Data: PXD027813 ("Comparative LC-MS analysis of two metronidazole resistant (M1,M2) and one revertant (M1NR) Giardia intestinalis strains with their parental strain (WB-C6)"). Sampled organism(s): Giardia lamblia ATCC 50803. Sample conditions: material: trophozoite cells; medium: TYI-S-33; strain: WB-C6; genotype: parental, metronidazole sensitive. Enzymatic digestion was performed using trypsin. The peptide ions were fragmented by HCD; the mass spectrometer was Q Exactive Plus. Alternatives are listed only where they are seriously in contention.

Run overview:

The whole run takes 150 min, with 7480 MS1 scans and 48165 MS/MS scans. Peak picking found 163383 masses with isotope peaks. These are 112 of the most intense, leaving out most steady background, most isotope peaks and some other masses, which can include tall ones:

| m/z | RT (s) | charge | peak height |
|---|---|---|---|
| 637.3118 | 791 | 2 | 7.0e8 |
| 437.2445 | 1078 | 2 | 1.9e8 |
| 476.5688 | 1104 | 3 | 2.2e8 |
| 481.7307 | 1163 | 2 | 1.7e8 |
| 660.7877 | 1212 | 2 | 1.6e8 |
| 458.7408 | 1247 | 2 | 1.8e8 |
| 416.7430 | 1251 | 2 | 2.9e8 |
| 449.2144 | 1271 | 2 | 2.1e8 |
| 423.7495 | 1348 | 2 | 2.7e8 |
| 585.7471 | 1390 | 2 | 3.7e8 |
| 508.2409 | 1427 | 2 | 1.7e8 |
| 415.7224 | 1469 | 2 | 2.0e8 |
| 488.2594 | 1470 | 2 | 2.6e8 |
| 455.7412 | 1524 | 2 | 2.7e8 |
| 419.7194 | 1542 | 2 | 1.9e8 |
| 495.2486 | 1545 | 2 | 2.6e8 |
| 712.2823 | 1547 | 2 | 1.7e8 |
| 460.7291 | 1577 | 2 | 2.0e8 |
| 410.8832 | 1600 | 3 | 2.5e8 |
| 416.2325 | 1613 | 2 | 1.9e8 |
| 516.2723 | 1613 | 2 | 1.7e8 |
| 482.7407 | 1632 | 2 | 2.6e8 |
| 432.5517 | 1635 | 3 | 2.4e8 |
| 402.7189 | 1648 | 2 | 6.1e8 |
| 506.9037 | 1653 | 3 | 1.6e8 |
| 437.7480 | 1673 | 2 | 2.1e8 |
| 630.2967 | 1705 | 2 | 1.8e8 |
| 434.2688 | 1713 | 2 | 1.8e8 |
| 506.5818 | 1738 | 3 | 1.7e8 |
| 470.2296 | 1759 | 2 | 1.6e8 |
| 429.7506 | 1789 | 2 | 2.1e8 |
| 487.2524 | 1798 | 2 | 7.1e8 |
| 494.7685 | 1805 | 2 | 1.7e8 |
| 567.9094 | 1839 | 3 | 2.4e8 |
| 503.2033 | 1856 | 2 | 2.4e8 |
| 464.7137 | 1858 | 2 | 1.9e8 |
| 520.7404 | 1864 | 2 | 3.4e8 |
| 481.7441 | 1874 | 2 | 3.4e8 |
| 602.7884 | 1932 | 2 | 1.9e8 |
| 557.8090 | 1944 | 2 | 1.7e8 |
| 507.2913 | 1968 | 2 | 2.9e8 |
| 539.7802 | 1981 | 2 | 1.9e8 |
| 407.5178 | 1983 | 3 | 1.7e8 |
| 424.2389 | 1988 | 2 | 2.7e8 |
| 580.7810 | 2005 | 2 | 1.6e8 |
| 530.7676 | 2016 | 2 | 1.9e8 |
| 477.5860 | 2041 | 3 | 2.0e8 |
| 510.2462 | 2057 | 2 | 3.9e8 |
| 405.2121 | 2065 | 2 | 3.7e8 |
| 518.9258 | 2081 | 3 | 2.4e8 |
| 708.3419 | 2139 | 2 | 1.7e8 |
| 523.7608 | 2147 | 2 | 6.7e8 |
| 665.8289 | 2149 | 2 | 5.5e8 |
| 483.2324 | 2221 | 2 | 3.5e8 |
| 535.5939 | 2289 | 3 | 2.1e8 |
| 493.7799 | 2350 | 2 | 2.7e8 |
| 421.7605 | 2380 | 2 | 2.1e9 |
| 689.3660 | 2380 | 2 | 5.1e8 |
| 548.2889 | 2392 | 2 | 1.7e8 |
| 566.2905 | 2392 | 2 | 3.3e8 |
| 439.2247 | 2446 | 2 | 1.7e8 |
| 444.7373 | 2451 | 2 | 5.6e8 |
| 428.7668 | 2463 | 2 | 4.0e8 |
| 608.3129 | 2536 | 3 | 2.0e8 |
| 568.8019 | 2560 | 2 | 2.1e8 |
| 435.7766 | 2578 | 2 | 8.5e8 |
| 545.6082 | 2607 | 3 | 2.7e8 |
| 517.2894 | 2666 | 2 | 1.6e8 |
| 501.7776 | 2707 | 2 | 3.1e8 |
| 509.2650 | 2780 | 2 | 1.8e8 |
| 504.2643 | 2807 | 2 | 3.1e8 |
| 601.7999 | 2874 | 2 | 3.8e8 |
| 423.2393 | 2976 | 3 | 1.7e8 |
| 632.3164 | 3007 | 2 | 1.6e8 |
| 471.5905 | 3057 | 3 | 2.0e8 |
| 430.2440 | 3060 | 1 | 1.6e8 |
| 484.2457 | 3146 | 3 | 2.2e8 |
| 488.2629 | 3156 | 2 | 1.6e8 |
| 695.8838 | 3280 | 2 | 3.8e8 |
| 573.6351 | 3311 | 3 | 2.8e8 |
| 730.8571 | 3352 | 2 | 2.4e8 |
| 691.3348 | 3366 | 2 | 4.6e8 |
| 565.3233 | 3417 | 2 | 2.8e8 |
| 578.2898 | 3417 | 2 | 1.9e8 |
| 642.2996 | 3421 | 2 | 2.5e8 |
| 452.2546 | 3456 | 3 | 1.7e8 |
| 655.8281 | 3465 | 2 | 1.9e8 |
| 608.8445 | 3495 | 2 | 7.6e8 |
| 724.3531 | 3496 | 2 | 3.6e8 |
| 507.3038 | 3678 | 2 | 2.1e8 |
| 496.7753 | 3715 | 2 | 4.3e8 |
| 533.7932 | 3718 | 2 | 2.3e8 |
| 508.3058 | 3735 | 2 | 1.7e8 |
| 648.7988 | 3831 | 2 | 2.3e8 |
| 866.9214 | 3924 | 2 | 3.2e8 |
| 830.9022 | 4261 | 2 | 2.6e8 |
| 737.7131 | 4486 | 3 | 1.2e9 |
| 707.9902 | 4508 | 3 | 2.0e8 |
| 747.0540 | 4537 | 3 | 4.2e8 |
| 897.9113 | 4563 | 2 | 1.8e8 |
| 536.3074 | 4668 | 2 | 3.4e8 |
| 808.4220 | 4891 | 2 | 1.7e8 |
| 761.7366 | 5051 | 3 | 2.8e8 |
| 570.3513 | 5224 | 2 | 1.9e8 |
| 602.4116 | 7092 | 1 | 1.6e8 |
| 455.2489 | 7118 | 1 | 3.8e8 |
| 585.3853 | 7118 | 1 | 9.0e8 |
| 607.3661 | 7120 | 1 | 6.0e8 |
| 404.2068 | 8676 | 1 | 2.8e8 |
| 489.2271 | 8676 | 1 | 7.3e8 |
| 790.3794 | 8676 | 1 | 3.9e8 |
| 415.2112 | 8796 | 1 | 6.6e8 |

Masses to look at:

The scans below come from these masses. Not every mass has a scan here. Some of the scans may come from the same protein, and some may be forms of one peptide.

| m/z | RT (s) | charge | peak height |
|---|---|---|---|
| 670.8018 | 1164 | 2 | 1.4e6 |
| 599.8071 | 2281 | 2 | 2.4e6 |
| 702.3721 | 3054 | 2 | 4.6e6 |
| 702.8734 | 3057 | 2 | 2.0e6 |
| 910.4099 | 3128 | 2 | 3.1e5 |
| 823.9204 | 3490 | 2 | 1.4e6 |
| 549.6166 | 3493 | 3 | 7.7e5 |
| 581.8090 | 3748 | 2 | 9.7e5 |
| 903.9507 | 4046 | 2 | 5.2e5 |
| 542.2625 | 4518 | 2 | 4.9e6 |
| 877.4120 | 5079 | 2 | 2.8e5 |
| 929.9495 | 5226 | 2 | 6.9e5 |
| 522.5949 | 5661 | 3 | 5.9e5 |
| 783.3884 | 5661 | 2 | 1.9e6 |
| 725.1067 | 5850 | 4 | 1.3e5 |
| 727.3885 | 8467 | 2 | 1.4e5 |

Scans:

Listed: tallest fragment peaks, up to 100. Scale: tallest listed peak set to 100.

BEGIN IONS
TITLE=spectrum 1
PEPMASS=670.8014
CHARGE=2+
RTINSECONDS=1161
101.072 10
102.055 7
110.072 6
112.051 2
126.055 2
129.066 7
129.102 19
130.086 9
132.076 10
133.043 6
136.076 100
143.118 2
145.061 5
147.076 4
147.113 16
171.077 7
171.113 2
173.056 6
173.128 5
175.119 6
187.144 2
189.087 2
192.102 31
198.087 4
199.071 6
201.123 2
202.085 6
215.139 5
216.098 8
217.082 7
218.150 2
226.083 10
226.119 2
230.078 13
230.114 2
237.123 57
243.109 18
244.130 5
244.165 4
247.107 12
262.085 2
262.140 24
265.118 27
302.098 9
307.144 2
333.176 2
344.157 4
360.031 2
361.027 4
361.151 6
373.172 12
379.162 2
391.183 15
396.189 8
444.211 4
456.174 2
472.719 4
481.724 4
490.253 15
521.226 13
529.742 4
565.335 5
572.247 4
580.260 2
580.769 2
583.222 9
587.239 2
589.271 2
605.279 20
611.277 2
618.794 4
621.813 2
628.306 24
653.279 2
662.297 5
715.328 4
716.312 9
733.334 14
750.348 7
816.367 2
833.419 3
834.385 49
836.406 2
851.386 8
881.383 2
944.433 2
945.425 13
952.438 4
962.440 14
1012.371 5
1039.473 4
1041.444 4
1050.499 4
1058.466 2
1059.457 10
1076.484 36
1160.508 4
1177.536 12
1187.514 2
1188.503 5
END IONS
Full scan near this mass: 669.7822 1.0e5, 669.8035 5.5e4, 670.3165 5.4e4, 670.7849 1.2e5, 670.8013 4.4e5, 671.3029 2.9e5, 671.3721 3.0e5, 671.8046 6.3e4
Interpreted peaks: {"147.11": "y(1) +K", "262.14": "y(2) +D", "391.18": "y(3) +E", "490.25": "y(4) +V", "605.28": "y(5) +D", "733.33": "y(6) +Q", "834.39": "y(7) +T", "962.44": "y(8) +Q", "481.72": "y(8) 2+", "1076.48": "y(9) +N", "1177.54": "y(10) +T", "589.27": "y(10) 2+", "265.12": "b(2) +YT", "379.16": "b(3) +N", "129.10": "y(1)-H2O", "130.09": "y(1)-NH3", "244.13": "y(2)-H2O", "373.17": "y(3)-H2O", "715.33": "y(6)-H2O", "716.31": "y(6)-NH3", "816.37": "y(7)-H2O", "944.43": "y(8)-H2O", "945.43": "y(8)-NH3", "472.72": "y(8)-H2O 2+", "1058.47": "y(9)-H2O", "1059.46": "y(9)-NH3", "529.74": "y(9)-H2O 2+", "1160.51": "y(10)-NH3", "580.26": "y(10)-H2O 2+", "247.11": "b(2)-H2O", "361.15": "b(3)-H2O", "237.12": "a(2)", "198.09": "internal-TN-H2O", "216.10": "internal-TN", "230.11": "internal-QT", "243.11": "internal-NQ", "344.16": "internal-TNQ", "444.21": "internal-TQDV", "101.07": "imm(Q)", "102.06": "imm(E)", "136.08": "imm(Y)"}
Ranking:
1. YTNQTQDVEDK - 99%
From: Coiled-coil protein (GL50803_00115245, A8BUP1)
Probably mixed in: DGESTTGTC(cam)VDAK [z=2] - b(2) 173.06, y(2) 218.15, b(3) 302.10, y(3) 333.18, y(7) 750.35, y(9) 952.44, y(10) 1039.47

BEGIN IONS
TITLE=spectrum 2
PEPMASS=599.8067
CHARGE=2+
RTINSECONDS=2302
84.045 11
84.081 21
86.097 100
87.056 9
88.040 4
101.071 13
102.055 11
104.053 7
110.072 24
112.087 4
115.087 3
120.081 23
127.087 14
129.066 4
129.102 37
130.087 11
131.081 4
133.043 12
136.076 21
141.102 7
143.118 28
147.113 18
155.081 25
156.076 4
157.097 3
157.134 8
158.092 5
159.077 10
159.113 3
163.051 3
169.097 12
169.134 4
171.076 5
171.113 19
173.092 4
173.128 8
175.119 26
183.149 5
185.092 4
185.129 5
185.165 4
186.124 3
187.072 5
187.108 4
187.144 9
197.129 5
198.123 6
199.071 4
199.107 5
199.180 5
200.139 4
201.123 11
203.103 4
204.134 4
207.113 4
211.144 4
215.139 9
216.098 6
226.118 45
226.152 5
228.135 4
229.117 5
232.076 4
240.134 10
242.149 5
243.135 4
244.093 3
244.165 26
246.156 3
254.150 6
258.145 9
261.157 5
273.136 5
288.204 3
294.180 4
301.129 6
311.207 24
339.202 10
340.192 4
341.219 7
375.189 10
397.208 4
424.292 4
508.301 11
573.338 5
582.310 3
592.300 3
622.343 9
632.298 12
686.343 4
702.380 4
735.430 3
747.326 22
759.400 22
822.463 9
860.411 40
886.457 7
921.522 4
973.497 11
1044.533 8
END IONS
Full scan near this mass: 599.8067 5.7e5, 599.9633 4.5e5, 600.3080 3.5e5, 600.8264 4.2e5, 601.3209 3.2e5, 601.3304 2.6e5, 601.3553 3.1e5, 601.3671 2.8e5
Interpreted peaks: {"175.12": "y(1) +R", "632.30": "y(5)", "747.33": "y(6) +D", "860.41": "y(7) +I", "973.50": "y(8) +I", "1044.53": "y(9) +A", "155.08": "b(2) +GP", "226.12": "b(3) +A", "339.20": "b(4) +I", "158.09": "y(1)-NH3", "127.09": "a(2)", "198.12": "a(3)", "311.21": "a(4)", "84.05": "imm(E-H2O)", "86.10": "imm(L/I)", "88.04": "imm(D)", "101.07": "imm(Q)", "102.06": "imm(E)", "112.09": "imm(R-NH3)"}
Ranking:
1. GPAIIDEQAER - 99%
From: Adenylate kinase family protein (GL50803_007009, A8BNB8)

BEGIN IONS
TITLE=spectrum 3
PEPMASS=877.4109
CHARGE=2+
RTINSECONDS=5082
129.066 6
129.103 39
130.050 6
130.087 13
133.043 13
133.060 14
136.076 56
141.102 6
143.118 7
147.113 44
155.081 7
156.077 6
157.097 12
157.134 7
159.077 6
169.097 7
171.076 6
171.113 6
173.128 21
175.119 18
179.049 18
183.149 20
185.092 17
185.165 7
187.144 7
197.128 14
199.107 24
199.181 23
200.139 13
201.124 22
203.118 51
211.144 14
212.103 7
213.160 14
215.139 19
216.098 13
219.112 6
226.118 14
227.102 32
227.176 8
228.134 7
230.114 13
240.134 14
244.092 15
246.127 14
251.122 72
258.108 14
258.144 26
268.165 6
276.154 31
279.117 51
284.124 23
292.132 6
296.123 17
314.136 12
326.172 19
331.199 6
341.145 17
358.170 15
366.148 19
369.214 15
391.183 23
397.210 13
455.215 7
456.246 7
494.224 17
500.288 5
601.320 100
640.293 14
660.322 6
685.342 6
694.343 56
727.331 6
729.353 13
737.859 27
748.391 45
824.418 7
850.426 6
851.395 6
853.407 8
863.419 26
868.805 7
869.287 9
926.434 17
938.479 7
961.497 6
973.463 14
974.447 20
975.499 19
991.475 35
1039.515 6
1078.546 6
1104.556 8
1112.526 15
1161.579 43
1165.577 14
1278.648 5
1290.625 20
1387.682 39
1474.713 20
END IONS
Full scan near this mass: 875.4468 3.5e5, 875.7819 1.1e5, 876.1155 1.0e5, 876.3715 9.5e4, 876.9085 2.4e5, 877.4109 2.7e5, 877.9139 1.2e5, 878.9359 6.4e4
Interpreted peaks: {"147.11": "y(1) +K", "276.15": "y(2) +E", "391.18": "y(3) +D", "601.32": "y(5) +PL", "748.39": "y(6) +F", "863.42": "y(7) +D", "991.48": "y(8) +Q", "1104.56": "y(9) +I", "1161.58": "y(10) +G", "1290.63": "y(11) +E", "1387.68": "y(12) +P", "694.34": "y(12) 2+", "1474.71": "y(13) +S", "737.86": "y(13) 2+", "279.12": "b(2) +FM", "366.15": "b(3) +S", "129.10": "y(1)-H2O", "130.09": "y(1)-NH3", "258.14": "y(2)-H2O", "973.46": "y(8)-H2O", "974.45": "y(8)-NH3", "685.34": "y(12)-H2O 2+", "729.35": "y(13)-NH3 2+", "251.12": "a(2)", "143.12": "internal-GI-CO", "157.10": "internal-SP-CO", "171.11": "internal-GI", "183.15": "internal-PL-CO", "185.09": "internal-SP", "199.11": "internal-PE-CO", "211.14": "internal-PL", "216.10": "internal-QD-CO", "227.10": "internal-PE", "244.09": "internal-QD", "284.12": "internal-PEG", "296.12": "internal-SPE-H2O", "314.14": "internal-SPE", "326.17": "internal-PLD", "397.21": "internal-PEGI", "455.22": "internal-PLDE", "640.29": "internal-PEGIQD"}
Ranking:
1. FMSPEGIQDFPLDEK selected as M+1 - 99%
From: non-specific serine/threonine protein kinase (GL50803_008856, A8BCE3)

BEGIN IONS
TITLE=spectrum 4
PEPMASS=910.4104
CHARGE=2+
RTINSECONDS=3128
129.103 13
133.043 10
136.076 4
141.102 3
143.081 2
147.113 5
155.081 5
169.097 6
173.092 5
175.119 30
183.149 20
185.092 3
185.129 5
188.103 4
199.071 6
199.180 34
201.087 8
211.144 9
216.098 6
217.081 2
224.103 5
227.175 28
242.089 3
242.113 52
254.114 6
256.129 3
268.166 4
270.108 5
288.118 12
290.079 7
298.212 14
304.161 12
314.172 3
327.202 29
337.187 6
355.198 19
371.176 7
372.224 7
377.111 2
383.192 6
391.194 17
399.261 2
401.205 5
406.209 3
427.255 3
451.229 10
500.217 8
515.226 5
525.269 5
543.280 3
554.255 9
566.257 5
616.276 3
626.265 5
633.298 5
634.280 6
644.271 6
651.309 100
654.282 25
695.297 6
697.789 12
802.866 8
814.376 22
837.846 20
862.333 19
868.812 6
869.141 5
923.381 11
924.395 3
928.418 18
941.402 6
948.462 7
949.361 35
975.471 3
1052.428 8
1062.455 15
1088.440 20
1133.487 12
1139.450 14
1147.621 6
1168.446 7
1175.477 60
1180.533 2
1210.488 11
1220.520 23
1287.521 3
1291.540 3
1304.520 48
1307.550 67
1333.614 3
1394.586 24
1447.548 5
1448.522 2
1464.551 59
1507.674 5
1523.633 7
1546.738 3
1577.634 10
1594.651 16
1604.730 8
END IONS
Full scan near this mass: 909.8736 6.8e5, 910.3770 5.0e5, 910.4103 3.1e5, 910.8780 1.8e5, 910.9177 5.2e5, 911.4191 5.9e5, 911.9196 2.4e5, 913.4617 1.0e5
Interpreted peaks: {"175.12": "y(1) +R", "862.33": "y(7)", "949.36": "y(8) +S", "1062.46": "y(9) +I", "1133.49": "y(10) +A", "1220.52": "y(11) +S", "1333.61": "y(12) +L", "1507.67": "y(14) +SS", "1604.73": "y(15) +P", "802.87": "y(15) 2+", "216.10": "b(2) +NT", "199.07": "b(2)-NH3", "188.10": "a(2)", "133.04": "imm(C(cam))"}
Ranking:
1. NTPSSLSAISPEEGC(cam)DR - 90%
From: non-specific serine/threonine protein kinase (GL50803_008856, A8BCE3)
Probably mixed in: LIAESPASENNEDFER [z=2] - b(2) 227.18, b(3) 298.21, y(2) 304.16, b(4) 427.26, y(3) 451.23, y(4) 566.26, y(5) 695.30, y(7) 923.38, y(8) 1052.43, y(11) 1307.55, y(12) 1394.59, y(13) 1523.63

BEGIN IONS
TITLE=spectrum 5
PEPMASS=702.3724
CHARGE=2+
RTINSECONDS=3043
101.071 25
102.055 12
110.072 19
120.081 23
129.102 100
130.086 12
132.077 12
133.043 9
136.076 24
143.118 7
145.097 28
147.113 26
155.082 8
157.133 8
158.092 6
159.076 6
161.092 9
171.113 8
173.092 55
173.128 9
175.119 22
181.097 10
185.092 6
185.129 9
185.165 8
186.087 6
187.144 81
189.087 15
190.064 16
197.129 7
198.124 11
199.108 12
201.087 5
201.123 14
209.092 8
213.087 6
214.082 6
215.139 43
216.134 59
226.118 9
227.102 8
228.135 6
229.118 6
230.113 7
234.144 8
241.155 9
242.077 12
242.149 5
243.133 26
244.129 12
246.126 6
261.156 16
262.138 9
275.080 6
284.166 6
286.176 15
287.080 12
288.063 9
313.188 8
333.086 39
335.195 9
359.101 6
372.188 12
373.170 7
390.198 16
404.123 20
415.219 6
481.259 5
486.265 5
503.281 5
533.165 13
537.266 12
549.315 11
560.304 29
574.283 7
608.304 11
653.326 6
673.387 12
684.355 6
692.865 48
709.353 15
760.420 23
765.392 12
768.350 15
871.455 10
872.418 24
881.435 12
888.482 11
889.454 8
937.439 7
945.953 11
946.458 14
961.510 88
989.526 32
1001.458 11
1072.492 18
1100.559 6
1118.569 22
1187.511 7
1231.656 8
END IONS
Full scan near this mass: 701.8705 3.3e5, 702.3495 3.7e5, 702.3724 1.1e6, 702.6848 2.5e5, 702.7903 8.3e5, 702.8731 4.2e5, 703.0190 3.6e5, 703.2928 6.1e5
Interpreted peaks: {"147.11": "y(1) +K", "262.14": "y(2) +D", "390.20": "y(3) +Q", "503.28": "y(4) +L", "560.30": "y(5) +G", "673.39": "y(6) +I", "760.42": "y(7) +S", "888.48": "y(8) +Q", "989.53": "y(9) +T", "1118.57": "y(10) +E", "1231.66": "y(11) +L", "173.09": "b(2) +TA", "286.18": "b(3) +L", "415.22": "b(4) +E", "129.10": "y(1)-H2O", "130.09": "y(1)-NH3", "244.13": "y(2)-H2O", "372.19": "y(3)-H2O", "373.17": "y(3)-NH3", "871.46": "y(8)-NH3", "1100.56": "y(10)-H2O", "155.08": "b(2)-H2O", "145.10": "a(2)", "101.07": "imm(Q)", "102.06": "imm(E)"}
Ranking:
1. TALETQSIGLQDK - 99%
From: Coiled-coil protein (GL50803_00115245, A8BUP1)

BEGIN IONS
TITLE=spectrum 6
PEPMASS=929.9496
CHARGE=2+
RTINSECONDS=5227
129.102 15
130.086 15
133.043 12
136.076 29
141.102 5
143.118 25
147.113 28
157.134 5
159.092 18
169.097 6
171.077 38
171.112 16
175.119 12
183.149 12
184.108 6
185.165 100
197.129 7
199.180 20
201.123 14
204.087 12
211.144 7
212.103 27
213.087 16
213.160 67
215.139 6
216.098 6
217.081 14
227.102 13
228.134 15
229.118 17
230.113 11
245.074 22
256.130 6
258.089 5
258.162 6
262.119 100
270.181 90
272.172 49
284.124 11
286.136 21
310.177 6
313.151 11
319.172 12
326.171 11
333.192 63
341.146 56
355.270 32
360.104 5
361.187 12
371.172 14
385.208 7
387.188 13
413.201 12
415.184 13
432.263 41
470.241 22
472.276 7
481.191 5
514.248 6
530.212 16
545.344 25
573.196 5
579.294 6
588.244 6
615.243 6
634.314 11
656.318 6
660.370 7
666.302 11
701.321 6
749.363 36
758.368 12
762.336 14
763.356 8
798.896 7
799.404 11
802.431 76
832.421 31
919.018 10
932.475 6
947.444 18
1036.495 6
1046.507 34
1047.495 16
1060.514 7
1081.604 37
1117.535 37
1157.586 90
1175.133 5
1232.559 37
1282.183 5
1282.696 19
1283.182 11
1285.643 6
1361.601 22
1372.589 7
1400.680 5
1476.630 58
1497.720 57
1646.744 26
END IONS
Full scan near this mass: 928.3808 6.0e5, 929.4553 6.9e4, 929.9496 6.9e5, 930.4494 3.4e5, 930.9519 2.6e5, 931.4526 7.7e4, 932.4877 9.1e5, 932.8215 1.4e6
Interpreted peaks: {"147.11": "y(1) +K", "333.19": "y(2) +W", "432.26": "y(3) +V", "545.34": "y(4) +I", "802.43": "y(6) +PC(cam)", "1046.51": "y(8) +DE", "1117.54": "y(9) +A", "1232.56": "y(10) +D", "1361.60": "y(11) +E", "1476.63": "y(12) +D", "1646.74": "y(14) +GI", "213.16": "b(2) +LV", "270.18": "b(3) +G", "129.10": "y(1)-H2O", "130.09": "y(1)-NH3", "185.17": "a(2)", "360.10": "internal-DED", "371.17": "internal-PC(cam)I", "385.21": "internal-VGID", "415.18": "internal-GIDE", "470.24": "internal-PC(cam)IV", "133.04": "imm(C(cam))", "159.09": "imm(W)"}
Ranking:
1. LVGIDEDADEPC(cam)IVWK - 99%
From: Uncharacterized protein (GL50803_0014999, A0A644F0F6)

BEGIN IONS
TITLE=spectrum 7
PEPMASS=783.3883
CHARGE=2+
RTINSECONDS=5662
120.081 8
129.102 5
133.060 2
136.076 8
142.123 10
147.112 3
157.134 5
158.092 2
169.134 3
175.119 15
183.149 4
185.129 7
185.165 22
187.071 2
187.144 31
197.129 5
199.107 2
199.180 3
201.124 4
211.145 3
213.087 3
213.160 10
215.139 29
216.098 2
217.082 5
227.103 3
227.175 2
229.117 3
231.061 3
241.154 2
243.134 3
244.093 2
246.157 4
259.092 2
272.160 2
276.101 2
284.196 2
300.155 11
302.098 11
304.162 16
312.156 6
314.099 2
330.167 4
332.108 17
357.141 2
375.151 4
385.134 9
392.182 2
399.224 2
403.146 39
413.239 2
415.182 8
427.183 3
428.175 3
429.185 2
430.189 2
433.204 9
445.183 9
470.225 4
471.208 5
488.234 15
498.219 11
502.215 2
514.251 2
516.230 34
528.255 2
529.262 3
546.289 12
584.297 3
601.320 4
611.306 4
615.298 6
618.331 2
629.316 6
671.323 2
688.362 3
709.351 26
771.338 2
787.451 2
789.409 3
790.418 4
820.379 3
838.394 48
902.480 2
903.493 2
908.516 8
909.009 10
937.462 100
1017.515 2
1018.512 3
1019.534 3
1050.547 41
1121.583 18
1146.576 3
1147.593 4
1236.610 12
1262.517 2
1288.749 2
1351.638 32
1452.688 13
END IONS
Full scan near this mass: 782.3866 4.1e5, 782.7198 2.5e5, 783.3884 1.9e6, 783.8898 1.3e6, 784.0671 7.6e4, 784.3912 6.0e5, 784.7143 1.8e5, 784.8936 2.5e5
Interpreted peaks: {"175.12": "y(1) +R", "304.16": "y(2) +E", "433.20": "y(3) +E", "546.29": "y(4) +L", "709.35": "y(5) +Y", "838.39": "y(6) +E", "937.46": "y(7) +V", "1050.55": "y(8) +I", "1121.58": "y(9) +A", "1236.61": "y(10) +D", "1351.64": "y(11) +D", "1452.69": "y(12) +T", "215.14": "b(2) +IT", "330.17": "b(3) +D", "516.23": "b(5) +DA", "629.32": "b(6) +I", "158.09": "y(1)-NH3", "529.26": "y(4)-NH3", "820.38": "y(6)-H2O", "197.13": "b(2)-H2O", "312.16": "b(3)-H2O", "427.18": "b(4)-H2O", "498.22": "b(5)-H2O", "611.31": "b(6)-H2O", "187.14": "a(2)", "488.23": "a(5)", "601.32": "a(6)", "157.13": "internal-AI-CO", "185.13": "internal-AI", "185.17": "internal-IV-CO", "187.07": "internal-DA", "201.12": "internal-VE-CO", "213.16": "internal-IV", "217.08": "internal-TD", "229.12": "internal-VE", "231.06": "internal-DD", "243.13": "internal-LE", "259.09": "internal-EE", "284.20": "internal-AIV", "300.16": "internal-DAI", "302.10": "internal-DDA", "314.10": "internal-TDD-H2O", "332.11": "internal-TDD", "392.18": "internal-VEY", "399.22": "internal-DAIV", "403.15": "internal-TDDA", "413.24": "internal-AIVE", "415.18": "internal-DDAI", "136.08": "imm(Y)"}
Ranking:
1. ITDDAIVEYLEER - 99%
From: Adenylate kinase family protein (GL50803_007009, A8BNB8)

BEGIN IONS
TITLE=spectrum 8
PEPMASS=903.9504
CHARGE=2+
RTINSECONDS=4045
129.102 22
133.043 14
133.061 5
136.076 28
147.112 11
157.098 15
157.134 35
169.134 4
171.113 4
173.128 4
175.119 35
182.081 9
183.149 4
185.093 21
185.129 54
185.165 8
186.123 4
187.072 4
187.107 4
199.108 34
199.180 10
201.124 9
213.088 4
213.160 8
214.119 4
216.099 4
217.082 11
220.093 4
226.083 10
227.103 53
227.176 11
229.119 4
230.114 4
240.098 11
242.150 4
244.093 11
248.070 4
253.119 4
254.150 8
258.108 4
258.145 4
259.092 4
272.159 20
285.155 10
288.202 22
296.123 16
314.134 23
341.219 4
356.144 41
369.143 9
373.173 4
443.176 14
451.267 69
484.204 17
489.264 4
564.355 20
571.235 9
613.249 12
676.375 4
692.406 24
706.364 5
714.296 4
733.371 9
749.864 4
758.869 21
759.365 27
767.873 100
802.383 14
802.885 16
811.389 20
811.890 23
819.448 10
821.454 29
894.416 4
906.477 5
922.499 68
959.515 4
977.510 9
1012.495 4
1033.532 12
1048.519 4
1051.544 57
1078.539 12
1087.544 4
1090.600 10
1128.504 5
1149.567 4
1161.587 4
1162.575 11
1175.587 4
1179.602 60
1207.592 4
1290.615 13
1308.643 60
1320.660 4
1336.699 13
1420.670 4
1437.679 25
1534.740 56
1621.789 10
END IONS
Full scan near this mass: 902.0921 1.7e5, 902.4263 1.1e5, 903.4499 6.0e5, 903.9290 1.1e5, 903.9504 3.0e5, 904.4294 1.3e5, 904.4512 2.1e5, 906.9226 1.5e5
Interpreted peaks: none made
Ranking: unidentified

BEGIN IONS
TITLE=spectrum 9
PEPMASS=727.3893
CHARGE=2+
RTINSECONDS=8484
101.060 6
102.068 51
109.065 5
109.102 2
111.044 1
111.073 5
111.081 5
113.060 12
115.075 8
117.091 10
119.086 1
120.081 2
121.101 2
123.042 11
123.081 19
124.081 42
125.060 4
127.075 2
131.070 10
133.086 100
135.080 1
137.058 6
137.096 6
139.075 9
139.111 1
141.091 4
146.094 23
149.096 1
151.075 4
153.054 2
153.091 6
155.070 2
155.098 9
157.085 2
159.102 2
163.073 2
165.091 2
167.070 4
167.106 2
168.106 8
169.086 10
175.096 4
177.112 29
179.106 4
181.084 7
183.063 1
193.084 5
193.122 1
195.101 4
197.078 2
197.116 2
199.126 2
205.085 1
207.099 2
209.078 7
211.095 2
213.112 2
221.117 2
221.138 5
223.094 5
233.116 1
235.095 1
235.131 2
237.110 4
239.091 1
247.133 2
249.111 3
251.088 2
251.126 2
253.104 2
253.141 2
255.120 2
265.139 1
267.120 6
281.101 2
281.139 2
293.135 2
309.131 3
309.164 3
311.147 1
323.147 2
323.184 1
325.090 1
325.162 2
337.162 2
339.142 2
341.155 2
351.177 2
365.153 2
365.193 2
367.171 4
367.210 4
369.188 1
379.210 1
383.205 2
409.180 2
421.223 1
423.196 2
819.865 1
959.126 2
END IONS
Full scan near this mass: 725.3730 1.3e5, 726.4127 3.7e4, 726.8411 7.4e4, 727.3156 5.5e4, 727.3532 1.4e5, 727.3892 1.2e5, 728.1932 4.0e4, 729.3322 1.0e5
Interpreted peaks: none made
Ranking: not identified

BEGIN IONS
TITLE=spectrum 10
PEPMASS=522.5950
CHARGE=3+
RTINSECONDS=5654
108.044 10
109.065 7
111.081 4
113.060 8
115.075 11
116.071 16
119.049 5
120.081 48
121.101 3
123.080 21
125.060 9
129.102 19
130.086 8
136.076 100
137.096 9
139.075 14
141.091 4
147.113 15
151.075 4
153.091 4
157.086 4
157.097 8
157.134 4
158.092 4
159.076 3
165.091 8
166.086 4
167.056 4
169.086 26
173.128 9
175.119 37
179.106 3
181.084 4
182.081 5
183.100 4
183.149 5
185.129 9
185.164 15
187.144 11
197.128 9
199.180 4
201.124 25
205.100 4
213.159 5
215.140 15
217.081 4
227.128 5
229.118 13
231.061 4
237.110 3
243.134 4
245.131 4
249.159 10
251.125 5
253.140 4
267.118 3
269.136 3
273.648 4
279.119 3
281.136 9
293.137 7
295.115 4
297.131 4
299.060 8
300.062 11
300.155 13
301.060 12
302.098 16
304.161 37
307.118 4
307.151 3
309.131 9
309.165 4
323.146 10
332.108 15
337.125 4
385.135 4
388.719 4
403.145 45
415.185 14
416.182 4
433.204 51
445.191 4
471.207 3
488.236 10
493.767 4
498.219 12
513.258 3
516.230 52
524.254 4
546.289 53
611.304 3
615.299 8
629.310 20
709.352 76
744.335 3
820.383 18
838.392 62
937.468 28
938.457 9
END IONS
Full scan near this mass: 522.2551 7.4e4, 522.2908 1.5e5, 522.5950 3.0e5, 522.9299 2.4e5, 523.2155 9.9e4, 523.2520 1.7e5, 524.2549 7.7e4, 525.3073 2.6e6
The same neutral mass as scan 7, at another charge and at about the same time. Recurring here: scan 7's b(6), y(1), y(2), y(3), y(4), y(5), y(6) and y(7).
Interpreted peaks: {"175.12": "y(1) +R", "304.16": "y(2) +E", "433.20": "y(3) +E", "546.29": "y(4) +L", "273.65": "y(4) 2+", "709.35": "y(5) +Y", "838.39": "y(6) +E", "937.47": "y(7) +V", "215.14": "b(2) +IT", "445.19": "b(4) +DD", "516.23": "b(5) +A", "629.31": "b(6) +I", "158.09": "y(1)-NH3", "416.18": "y(3)-NH3", "820.38": "y(6)-H2O", "197.13": "b(2)-H2O", "498.22": "b(5)-H2O", "611.30": "b(6)-H2O", "187.14": "a(2)", "488.24": "a(5)", "157.13": "internal-AI-CO", "185.13": "internal-AI", "185.16": "internal-IV-CO", "201.12": "internal-VE-CO", "213.16": "internal-IV", "217.08": "internal-TD", "229.12": "internal-VE", "231.06": "internal-DD", "243.13": "internal-LE", "300.16": "internal-DAI", "302.10": "internal-DDA", "332.11": "internal-TDD", "403.15": "internal-TDDA", "415.19": "internal-DDAI", "136.08": "imm(Y)"}
Ranking:
1. ITDDAIVEYLEER - 99%
From: Adenylate kinase family protein (GL50803_007009, A8BNB8)

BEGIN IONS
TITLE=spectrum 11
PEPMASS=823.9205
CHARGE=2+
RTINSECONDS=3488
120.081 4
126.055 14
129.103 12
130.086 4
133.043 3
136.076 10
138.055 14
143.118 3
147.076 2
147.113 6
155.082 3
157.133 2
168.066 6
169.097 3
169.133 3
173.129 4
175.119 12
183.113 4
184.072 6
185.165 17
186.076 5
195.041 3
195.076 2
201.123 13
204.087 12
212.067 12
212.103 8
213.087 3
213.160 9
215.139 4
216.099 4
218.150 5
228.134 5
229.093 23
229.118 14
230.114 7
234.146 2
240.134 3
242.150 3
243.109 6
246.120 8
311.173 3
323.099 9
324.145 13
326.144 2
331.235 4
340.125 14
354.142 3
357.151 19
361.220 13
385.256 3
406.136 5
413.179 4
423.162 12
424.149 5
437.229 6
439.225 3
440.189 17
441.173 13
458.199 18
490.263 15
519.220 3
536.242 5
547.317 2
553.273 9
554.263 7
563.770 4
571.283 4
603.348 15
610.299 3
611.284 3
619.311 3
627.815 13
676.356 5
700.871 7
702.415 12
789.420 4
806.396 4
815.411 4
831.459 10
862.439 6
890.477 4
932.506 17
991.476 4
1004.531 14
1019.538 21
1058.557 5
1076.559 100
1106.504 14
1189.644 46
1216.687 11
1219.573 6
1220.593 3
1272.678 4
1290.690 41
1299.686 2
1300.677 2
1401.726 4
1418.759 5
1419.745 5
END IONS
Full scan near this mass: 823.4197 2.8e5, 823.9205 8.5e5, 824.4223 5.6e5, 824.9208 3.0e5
Interpreted peaks: {"175.12": "y(1) +R", "361.22": "y(3) +SV", "490.26": "y(4) +E", "603.35": "y(5) +I", "702.42": "y(6) +V", "831.46": "y(7) +E", "932.51": "y(8) +T", "1019.54": "y(9) +S", "1076.56": "y(10) +G", "1189.64": "y(11) +L", "1290.69": "y(12) +T", "1418.76": "y(13) +Q", "229.09": "b(2) +NN", "357.15": "b(3) +Q", "458.20": "b(4) +T", "571.28": "b(5) +L", "1058.56": "y(10)-H2O", "1272.68": "y(12)-H2O", "1401.73": "y(13)-NH3", "700.87": "y(13)-H2O 2+", "212.07": "b(2)-NH3", "340.13": "b(3)-NH3", "440.19": "b(4)-H2O", "441.17": "b(4)-NH3", "553.27": "b(5)-H2O", "554.26": "b(5)-NH3", "610.30": "b(6)-H2O", "611.28": "b(6)-NH3", "815.41": "p-NH3 2+", "185.17": "internal-VI-CO", "201.12": "internal-EV-CO", "212.10": "internal-QT-H2O", "213.16": "internal-VI", "215.14": "internal-TL", "229.12": "internal-EV", "230.11": "internal-QT", "243.11": "internal-NQ"}
Ranking:
1. NNQTLGSTEVIESVR - 99%
From: Adenylate kinase family protein (GL50803_007009, A8BNB8)

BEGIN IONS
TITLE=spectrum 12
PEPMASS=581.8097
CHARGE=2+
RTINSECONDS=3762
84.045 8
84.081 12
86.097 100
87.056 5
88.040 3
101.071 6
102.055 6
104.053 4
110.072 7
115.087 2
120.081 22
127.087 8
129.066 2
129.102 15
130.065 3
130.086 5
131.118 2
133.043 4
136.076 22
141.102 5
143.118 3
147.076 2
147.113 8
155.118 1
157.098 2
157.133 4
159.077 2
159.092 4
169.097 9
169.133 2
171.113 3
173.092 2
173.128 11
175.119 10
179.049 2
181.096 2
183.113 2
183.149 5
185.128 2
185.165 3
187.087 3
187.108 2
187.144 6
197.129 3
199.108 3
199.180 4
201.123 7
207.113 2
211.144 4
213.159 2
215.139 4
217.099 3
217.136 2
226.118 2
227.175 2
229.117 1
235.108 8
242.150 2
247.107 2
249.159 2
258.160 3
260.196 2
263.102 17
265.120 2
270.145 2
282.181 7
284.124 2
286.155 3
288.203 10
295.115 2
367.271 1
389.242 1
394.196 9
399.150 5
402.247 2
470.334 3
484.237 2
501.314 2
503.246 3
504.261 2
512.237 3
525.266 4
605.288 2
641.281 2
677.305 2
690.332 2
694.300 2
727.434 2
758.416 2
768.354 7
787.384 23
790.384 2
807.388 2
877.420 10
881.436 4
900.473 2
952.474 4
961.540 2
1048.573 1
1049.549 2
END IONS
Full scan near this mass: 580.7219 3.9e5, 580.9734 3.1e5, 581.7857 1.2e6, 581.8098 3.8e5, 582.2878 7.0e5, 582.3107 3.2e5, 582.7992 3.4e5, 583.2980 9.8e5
Interpreted peaks: {"175.12": "y(1) +R", "288.20": "y(2) +L", "605.29": "y(5) +SDD", "768.35": "y(6) +Y", "881.44": "y(7) +I", "952.47": "y(8) +A", "525.27": "y(9) 2+ +P", "211.14": "b(2) +LP", "282.18": "b(3) +A", "183.15": "a(2)", "86.10": "imm(L/I)", "88.04": "imm(D)", "136.08": "imm(Y)"}
Ranking:
1. LPAIYSDDLR - 99%
From: Kinase, NEK (GL50803_0016460, A8BIB3)
Probably mixed in: LSSFQEPLLK [z=2] - y(1) 147.11, b(2) 201.12, y(2) 260.20, y(4) 470.33, y(6) 727.43, y(8) 961.54, y(9) 1048.57

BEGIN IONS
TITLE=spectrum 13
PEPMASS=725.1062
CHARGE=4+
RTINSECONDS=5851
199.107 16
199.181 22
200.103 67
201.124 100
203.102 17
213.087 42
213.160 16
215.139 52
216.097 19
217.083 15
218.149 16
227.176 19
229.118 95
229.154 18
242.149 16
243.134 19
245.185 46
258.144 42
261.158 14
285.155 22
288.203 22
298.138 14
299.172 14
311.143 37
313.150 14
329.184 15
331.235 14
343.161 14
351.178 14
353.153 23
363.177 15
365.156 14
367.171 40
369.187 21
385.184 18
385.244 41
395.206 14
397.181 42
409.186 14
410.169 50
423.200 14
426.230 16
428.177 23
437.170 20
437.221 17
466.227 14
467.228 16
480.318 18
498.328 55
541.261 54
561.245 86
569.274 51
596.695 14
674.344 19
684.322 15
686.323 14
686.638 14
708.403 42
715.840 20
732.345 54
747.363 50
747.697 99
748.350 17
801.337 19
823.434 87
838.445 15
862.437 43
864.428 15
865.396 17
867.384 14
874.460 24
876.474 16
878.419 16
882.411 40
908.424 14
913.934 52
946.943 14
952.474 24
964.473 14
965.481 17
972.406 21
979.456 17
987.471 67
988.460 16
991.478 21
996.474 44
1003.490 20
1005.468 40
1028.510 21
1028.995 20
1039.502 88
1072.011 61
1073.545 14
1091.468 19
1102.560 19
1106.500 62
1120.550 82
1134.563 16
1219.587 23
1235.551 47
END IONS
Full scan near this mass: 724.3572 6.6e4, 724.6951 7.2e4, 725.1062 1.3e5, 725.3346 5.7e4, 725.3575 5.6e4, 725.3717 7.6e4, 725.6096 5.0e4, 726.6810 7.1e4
Interpreted peaks: {"569.27": "y(5)", "732.35": "y(6) +Y", "1005.47": "y(8) +C(cam)L", "1235.55": "y(10) +TE", "864.43": "y(14) 2+", "964.47": "y(16) 2+ +LS", "1028.51": "y(18) 2+ +GA", "1072.01": "y(19) 2+ +S", "1120.55": "y(20) 2+ +P", "747.36": "y(20) 3+", "908.42": "b(26) 3+", "991.48": "y(17)-NH3 2+", "213.09": "b(2)-H2O", "428.18": "b(5)-H2O", "541.26": "b(6)-H2O", "952.47": "b(11)-H2O", "203.10": "a(2)", "216.10": "internal-ASG", "242.15": "internal-GAL", "258.14": "internal-SGL", "313.15": "internal-PSGA", "329.18": "internal-ASGL", "385.24": "internal-ALSL", "467.23": "internal-SLEH", "747.70": "y(20) 3+ isotope"}
Ranking:
1. ETASGLVPSGALSLEHITEC(cam)LYGEHAR - 90%
From: Uncharacterized protein (GL50803_0014999, A0A644F0F6)

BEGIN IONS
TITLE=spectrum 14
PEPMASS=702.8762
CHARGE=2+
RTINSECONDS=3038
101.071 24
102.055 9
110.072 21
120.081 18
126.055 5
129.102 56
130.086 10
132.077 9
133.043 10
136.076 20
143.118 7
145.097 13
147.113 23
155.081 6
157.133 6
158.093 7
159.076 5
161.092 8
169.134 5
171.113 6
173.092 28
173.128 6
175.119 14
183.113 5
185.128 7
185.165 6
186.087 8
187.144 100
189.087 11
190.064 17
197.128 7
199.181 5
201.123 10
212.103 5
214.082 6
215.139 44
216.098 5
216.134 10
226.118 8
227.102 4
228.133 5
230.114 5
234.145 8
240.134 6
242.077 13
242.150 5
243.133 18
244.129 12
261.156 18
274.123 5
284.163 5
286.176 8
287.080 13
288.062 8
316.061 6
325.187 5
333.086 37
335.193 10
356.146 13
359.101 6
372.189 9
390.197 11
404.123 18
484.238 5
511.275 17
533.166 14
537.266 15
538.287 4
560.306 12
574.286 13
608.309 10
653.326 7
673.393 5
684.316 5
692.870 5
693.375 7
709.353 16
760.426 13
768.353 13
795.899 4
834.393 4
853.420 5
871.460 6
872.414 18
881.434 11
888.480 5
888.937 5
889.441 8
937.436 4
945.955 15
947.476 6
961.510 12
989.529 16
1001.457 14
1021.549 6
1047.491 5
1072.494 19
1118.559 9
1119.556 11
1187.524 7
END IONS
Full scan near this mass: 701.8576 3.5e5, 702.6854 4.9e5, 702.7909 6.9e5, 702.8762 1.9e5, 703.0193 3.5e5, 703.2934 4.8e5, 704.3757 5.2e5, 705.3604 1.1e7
Interpreted peaks: {"147.11": "y(1) +K", "390.20": "y(3) +QD", "560.31": "y(5) +GL", "673.39": "y(6) +I", "760.43": "y(7) +S", "888.48": "y(8) +Q", "989.53": "y(9) +T", "1118.56": "y(10) +E", "173.09": "b(2) +TA", "286.18": "b(3) +L", "129.10": "y(1)-H2O", "130.09": "y(1)-NH3", "244.13": "y(2)-H2O", "372.19": "y(3)-H2O", "871.46": "y(8)-NH3", "155.08": "b(2)-H2O", "145.10": "a(2)", "693.38": "p-H2O 2+", "101.07": "imm(Q)", "102.06": "imm(E)", "1119.56": "y(10) isotope"}
Ranking:
1. TALETQSIGLQDK selected as M+1 - 99%
From: Coiled-coil protein (GL50803_00115245, A8BUP1)

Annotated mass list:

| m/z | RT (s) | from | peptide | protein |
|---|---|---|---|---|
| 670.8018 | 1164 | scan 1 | YTNQTQDVEDK | Coiled-coil protein (A8BUP1) |
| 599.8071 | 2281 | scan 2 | GPAIIDEQAER | Adenylate kinase family protein (A8BNB8) |
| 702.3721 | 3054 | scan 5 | TALETQSIGLQDK | Coiled-coil protein (A8BUP1) |
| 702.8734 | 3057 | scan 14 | TALETQSIGLQDK selected as M+1 | Coiled-coil protein (A8BUP1) |
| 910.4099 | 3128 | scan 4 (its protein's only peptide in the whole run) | NTPSSLSAISPEEGC(cam)DR | non-specific serine/threonine protein kinase (A8BCE3) (rests on one peptide) |
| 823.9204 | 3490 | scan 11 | NNQTLGSTEVIESVR | Adenylate kinase family protein (A8BNB8) |
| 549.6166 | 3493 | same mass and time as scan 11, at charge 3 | NNQTLGSTEVIESVR | Adenylate kinase family protein (A8BNB8) |
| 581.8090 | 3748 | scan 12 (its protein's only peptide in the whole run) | LPAIYSDDLR | Kinase, NEK (A8BIB3) (rests on one peptide) |
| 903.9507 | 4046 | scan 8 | unlabelled | - |
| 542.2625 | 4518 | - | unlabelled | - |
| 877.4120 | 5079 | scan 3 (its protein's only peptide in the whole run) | FMSPEGIQDFPLDEK selected as M+1 | non-specific serine/threonine protein kinase (A8BCE3) (rests on one peptide) |
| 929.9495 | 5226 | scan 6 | LVGIDEDADEPC(cam)IVWK | Uncharacterized protein (A0A644F0F6) |
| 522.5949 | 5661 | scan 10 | ITDDAIVEYLEER | Adenylate kinase family protein (A8BNB8) |
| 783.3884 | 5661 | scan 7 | ITDDAIVEYLEER | Adenylate kinase family protein (A8BNB8) |
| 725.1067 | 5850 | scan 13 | ETASGLVPSGALSLEHITEC(cam)LYGEHAR | Uncharacterized protein (A0A644F0F6) |
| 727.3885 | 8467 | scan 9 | unlabelled | - |

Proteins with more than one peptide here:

- Scans 1, 5 and 14: 2 peptides of Coiled-coil protein (GL50803_00115245, A8BUP1). These scans cover residues 484-496 and 908-918 of its 1080 residues.
- Scans 2, 7, 10 and 11: 3 peptides of Adenylate kinase family protein (GL50803_007009, A8BNB8). These scans cover residues 5-17, 90-104 and 224-234 of its 253 residues.
- Scans 3 and 4: 2 peptides of non-specific serine/threonine protein kinase (GL50803_008856, A8BCE3). These scans cover residues 188-202 and 309-325 of its 557 residues.
- Scans 6 and 13: 2 peptides of Uncharacterized protein (GL50803_0014999, A0A644F0F6). These scans cover residues 336-351 and 353-379 of its 457 residues.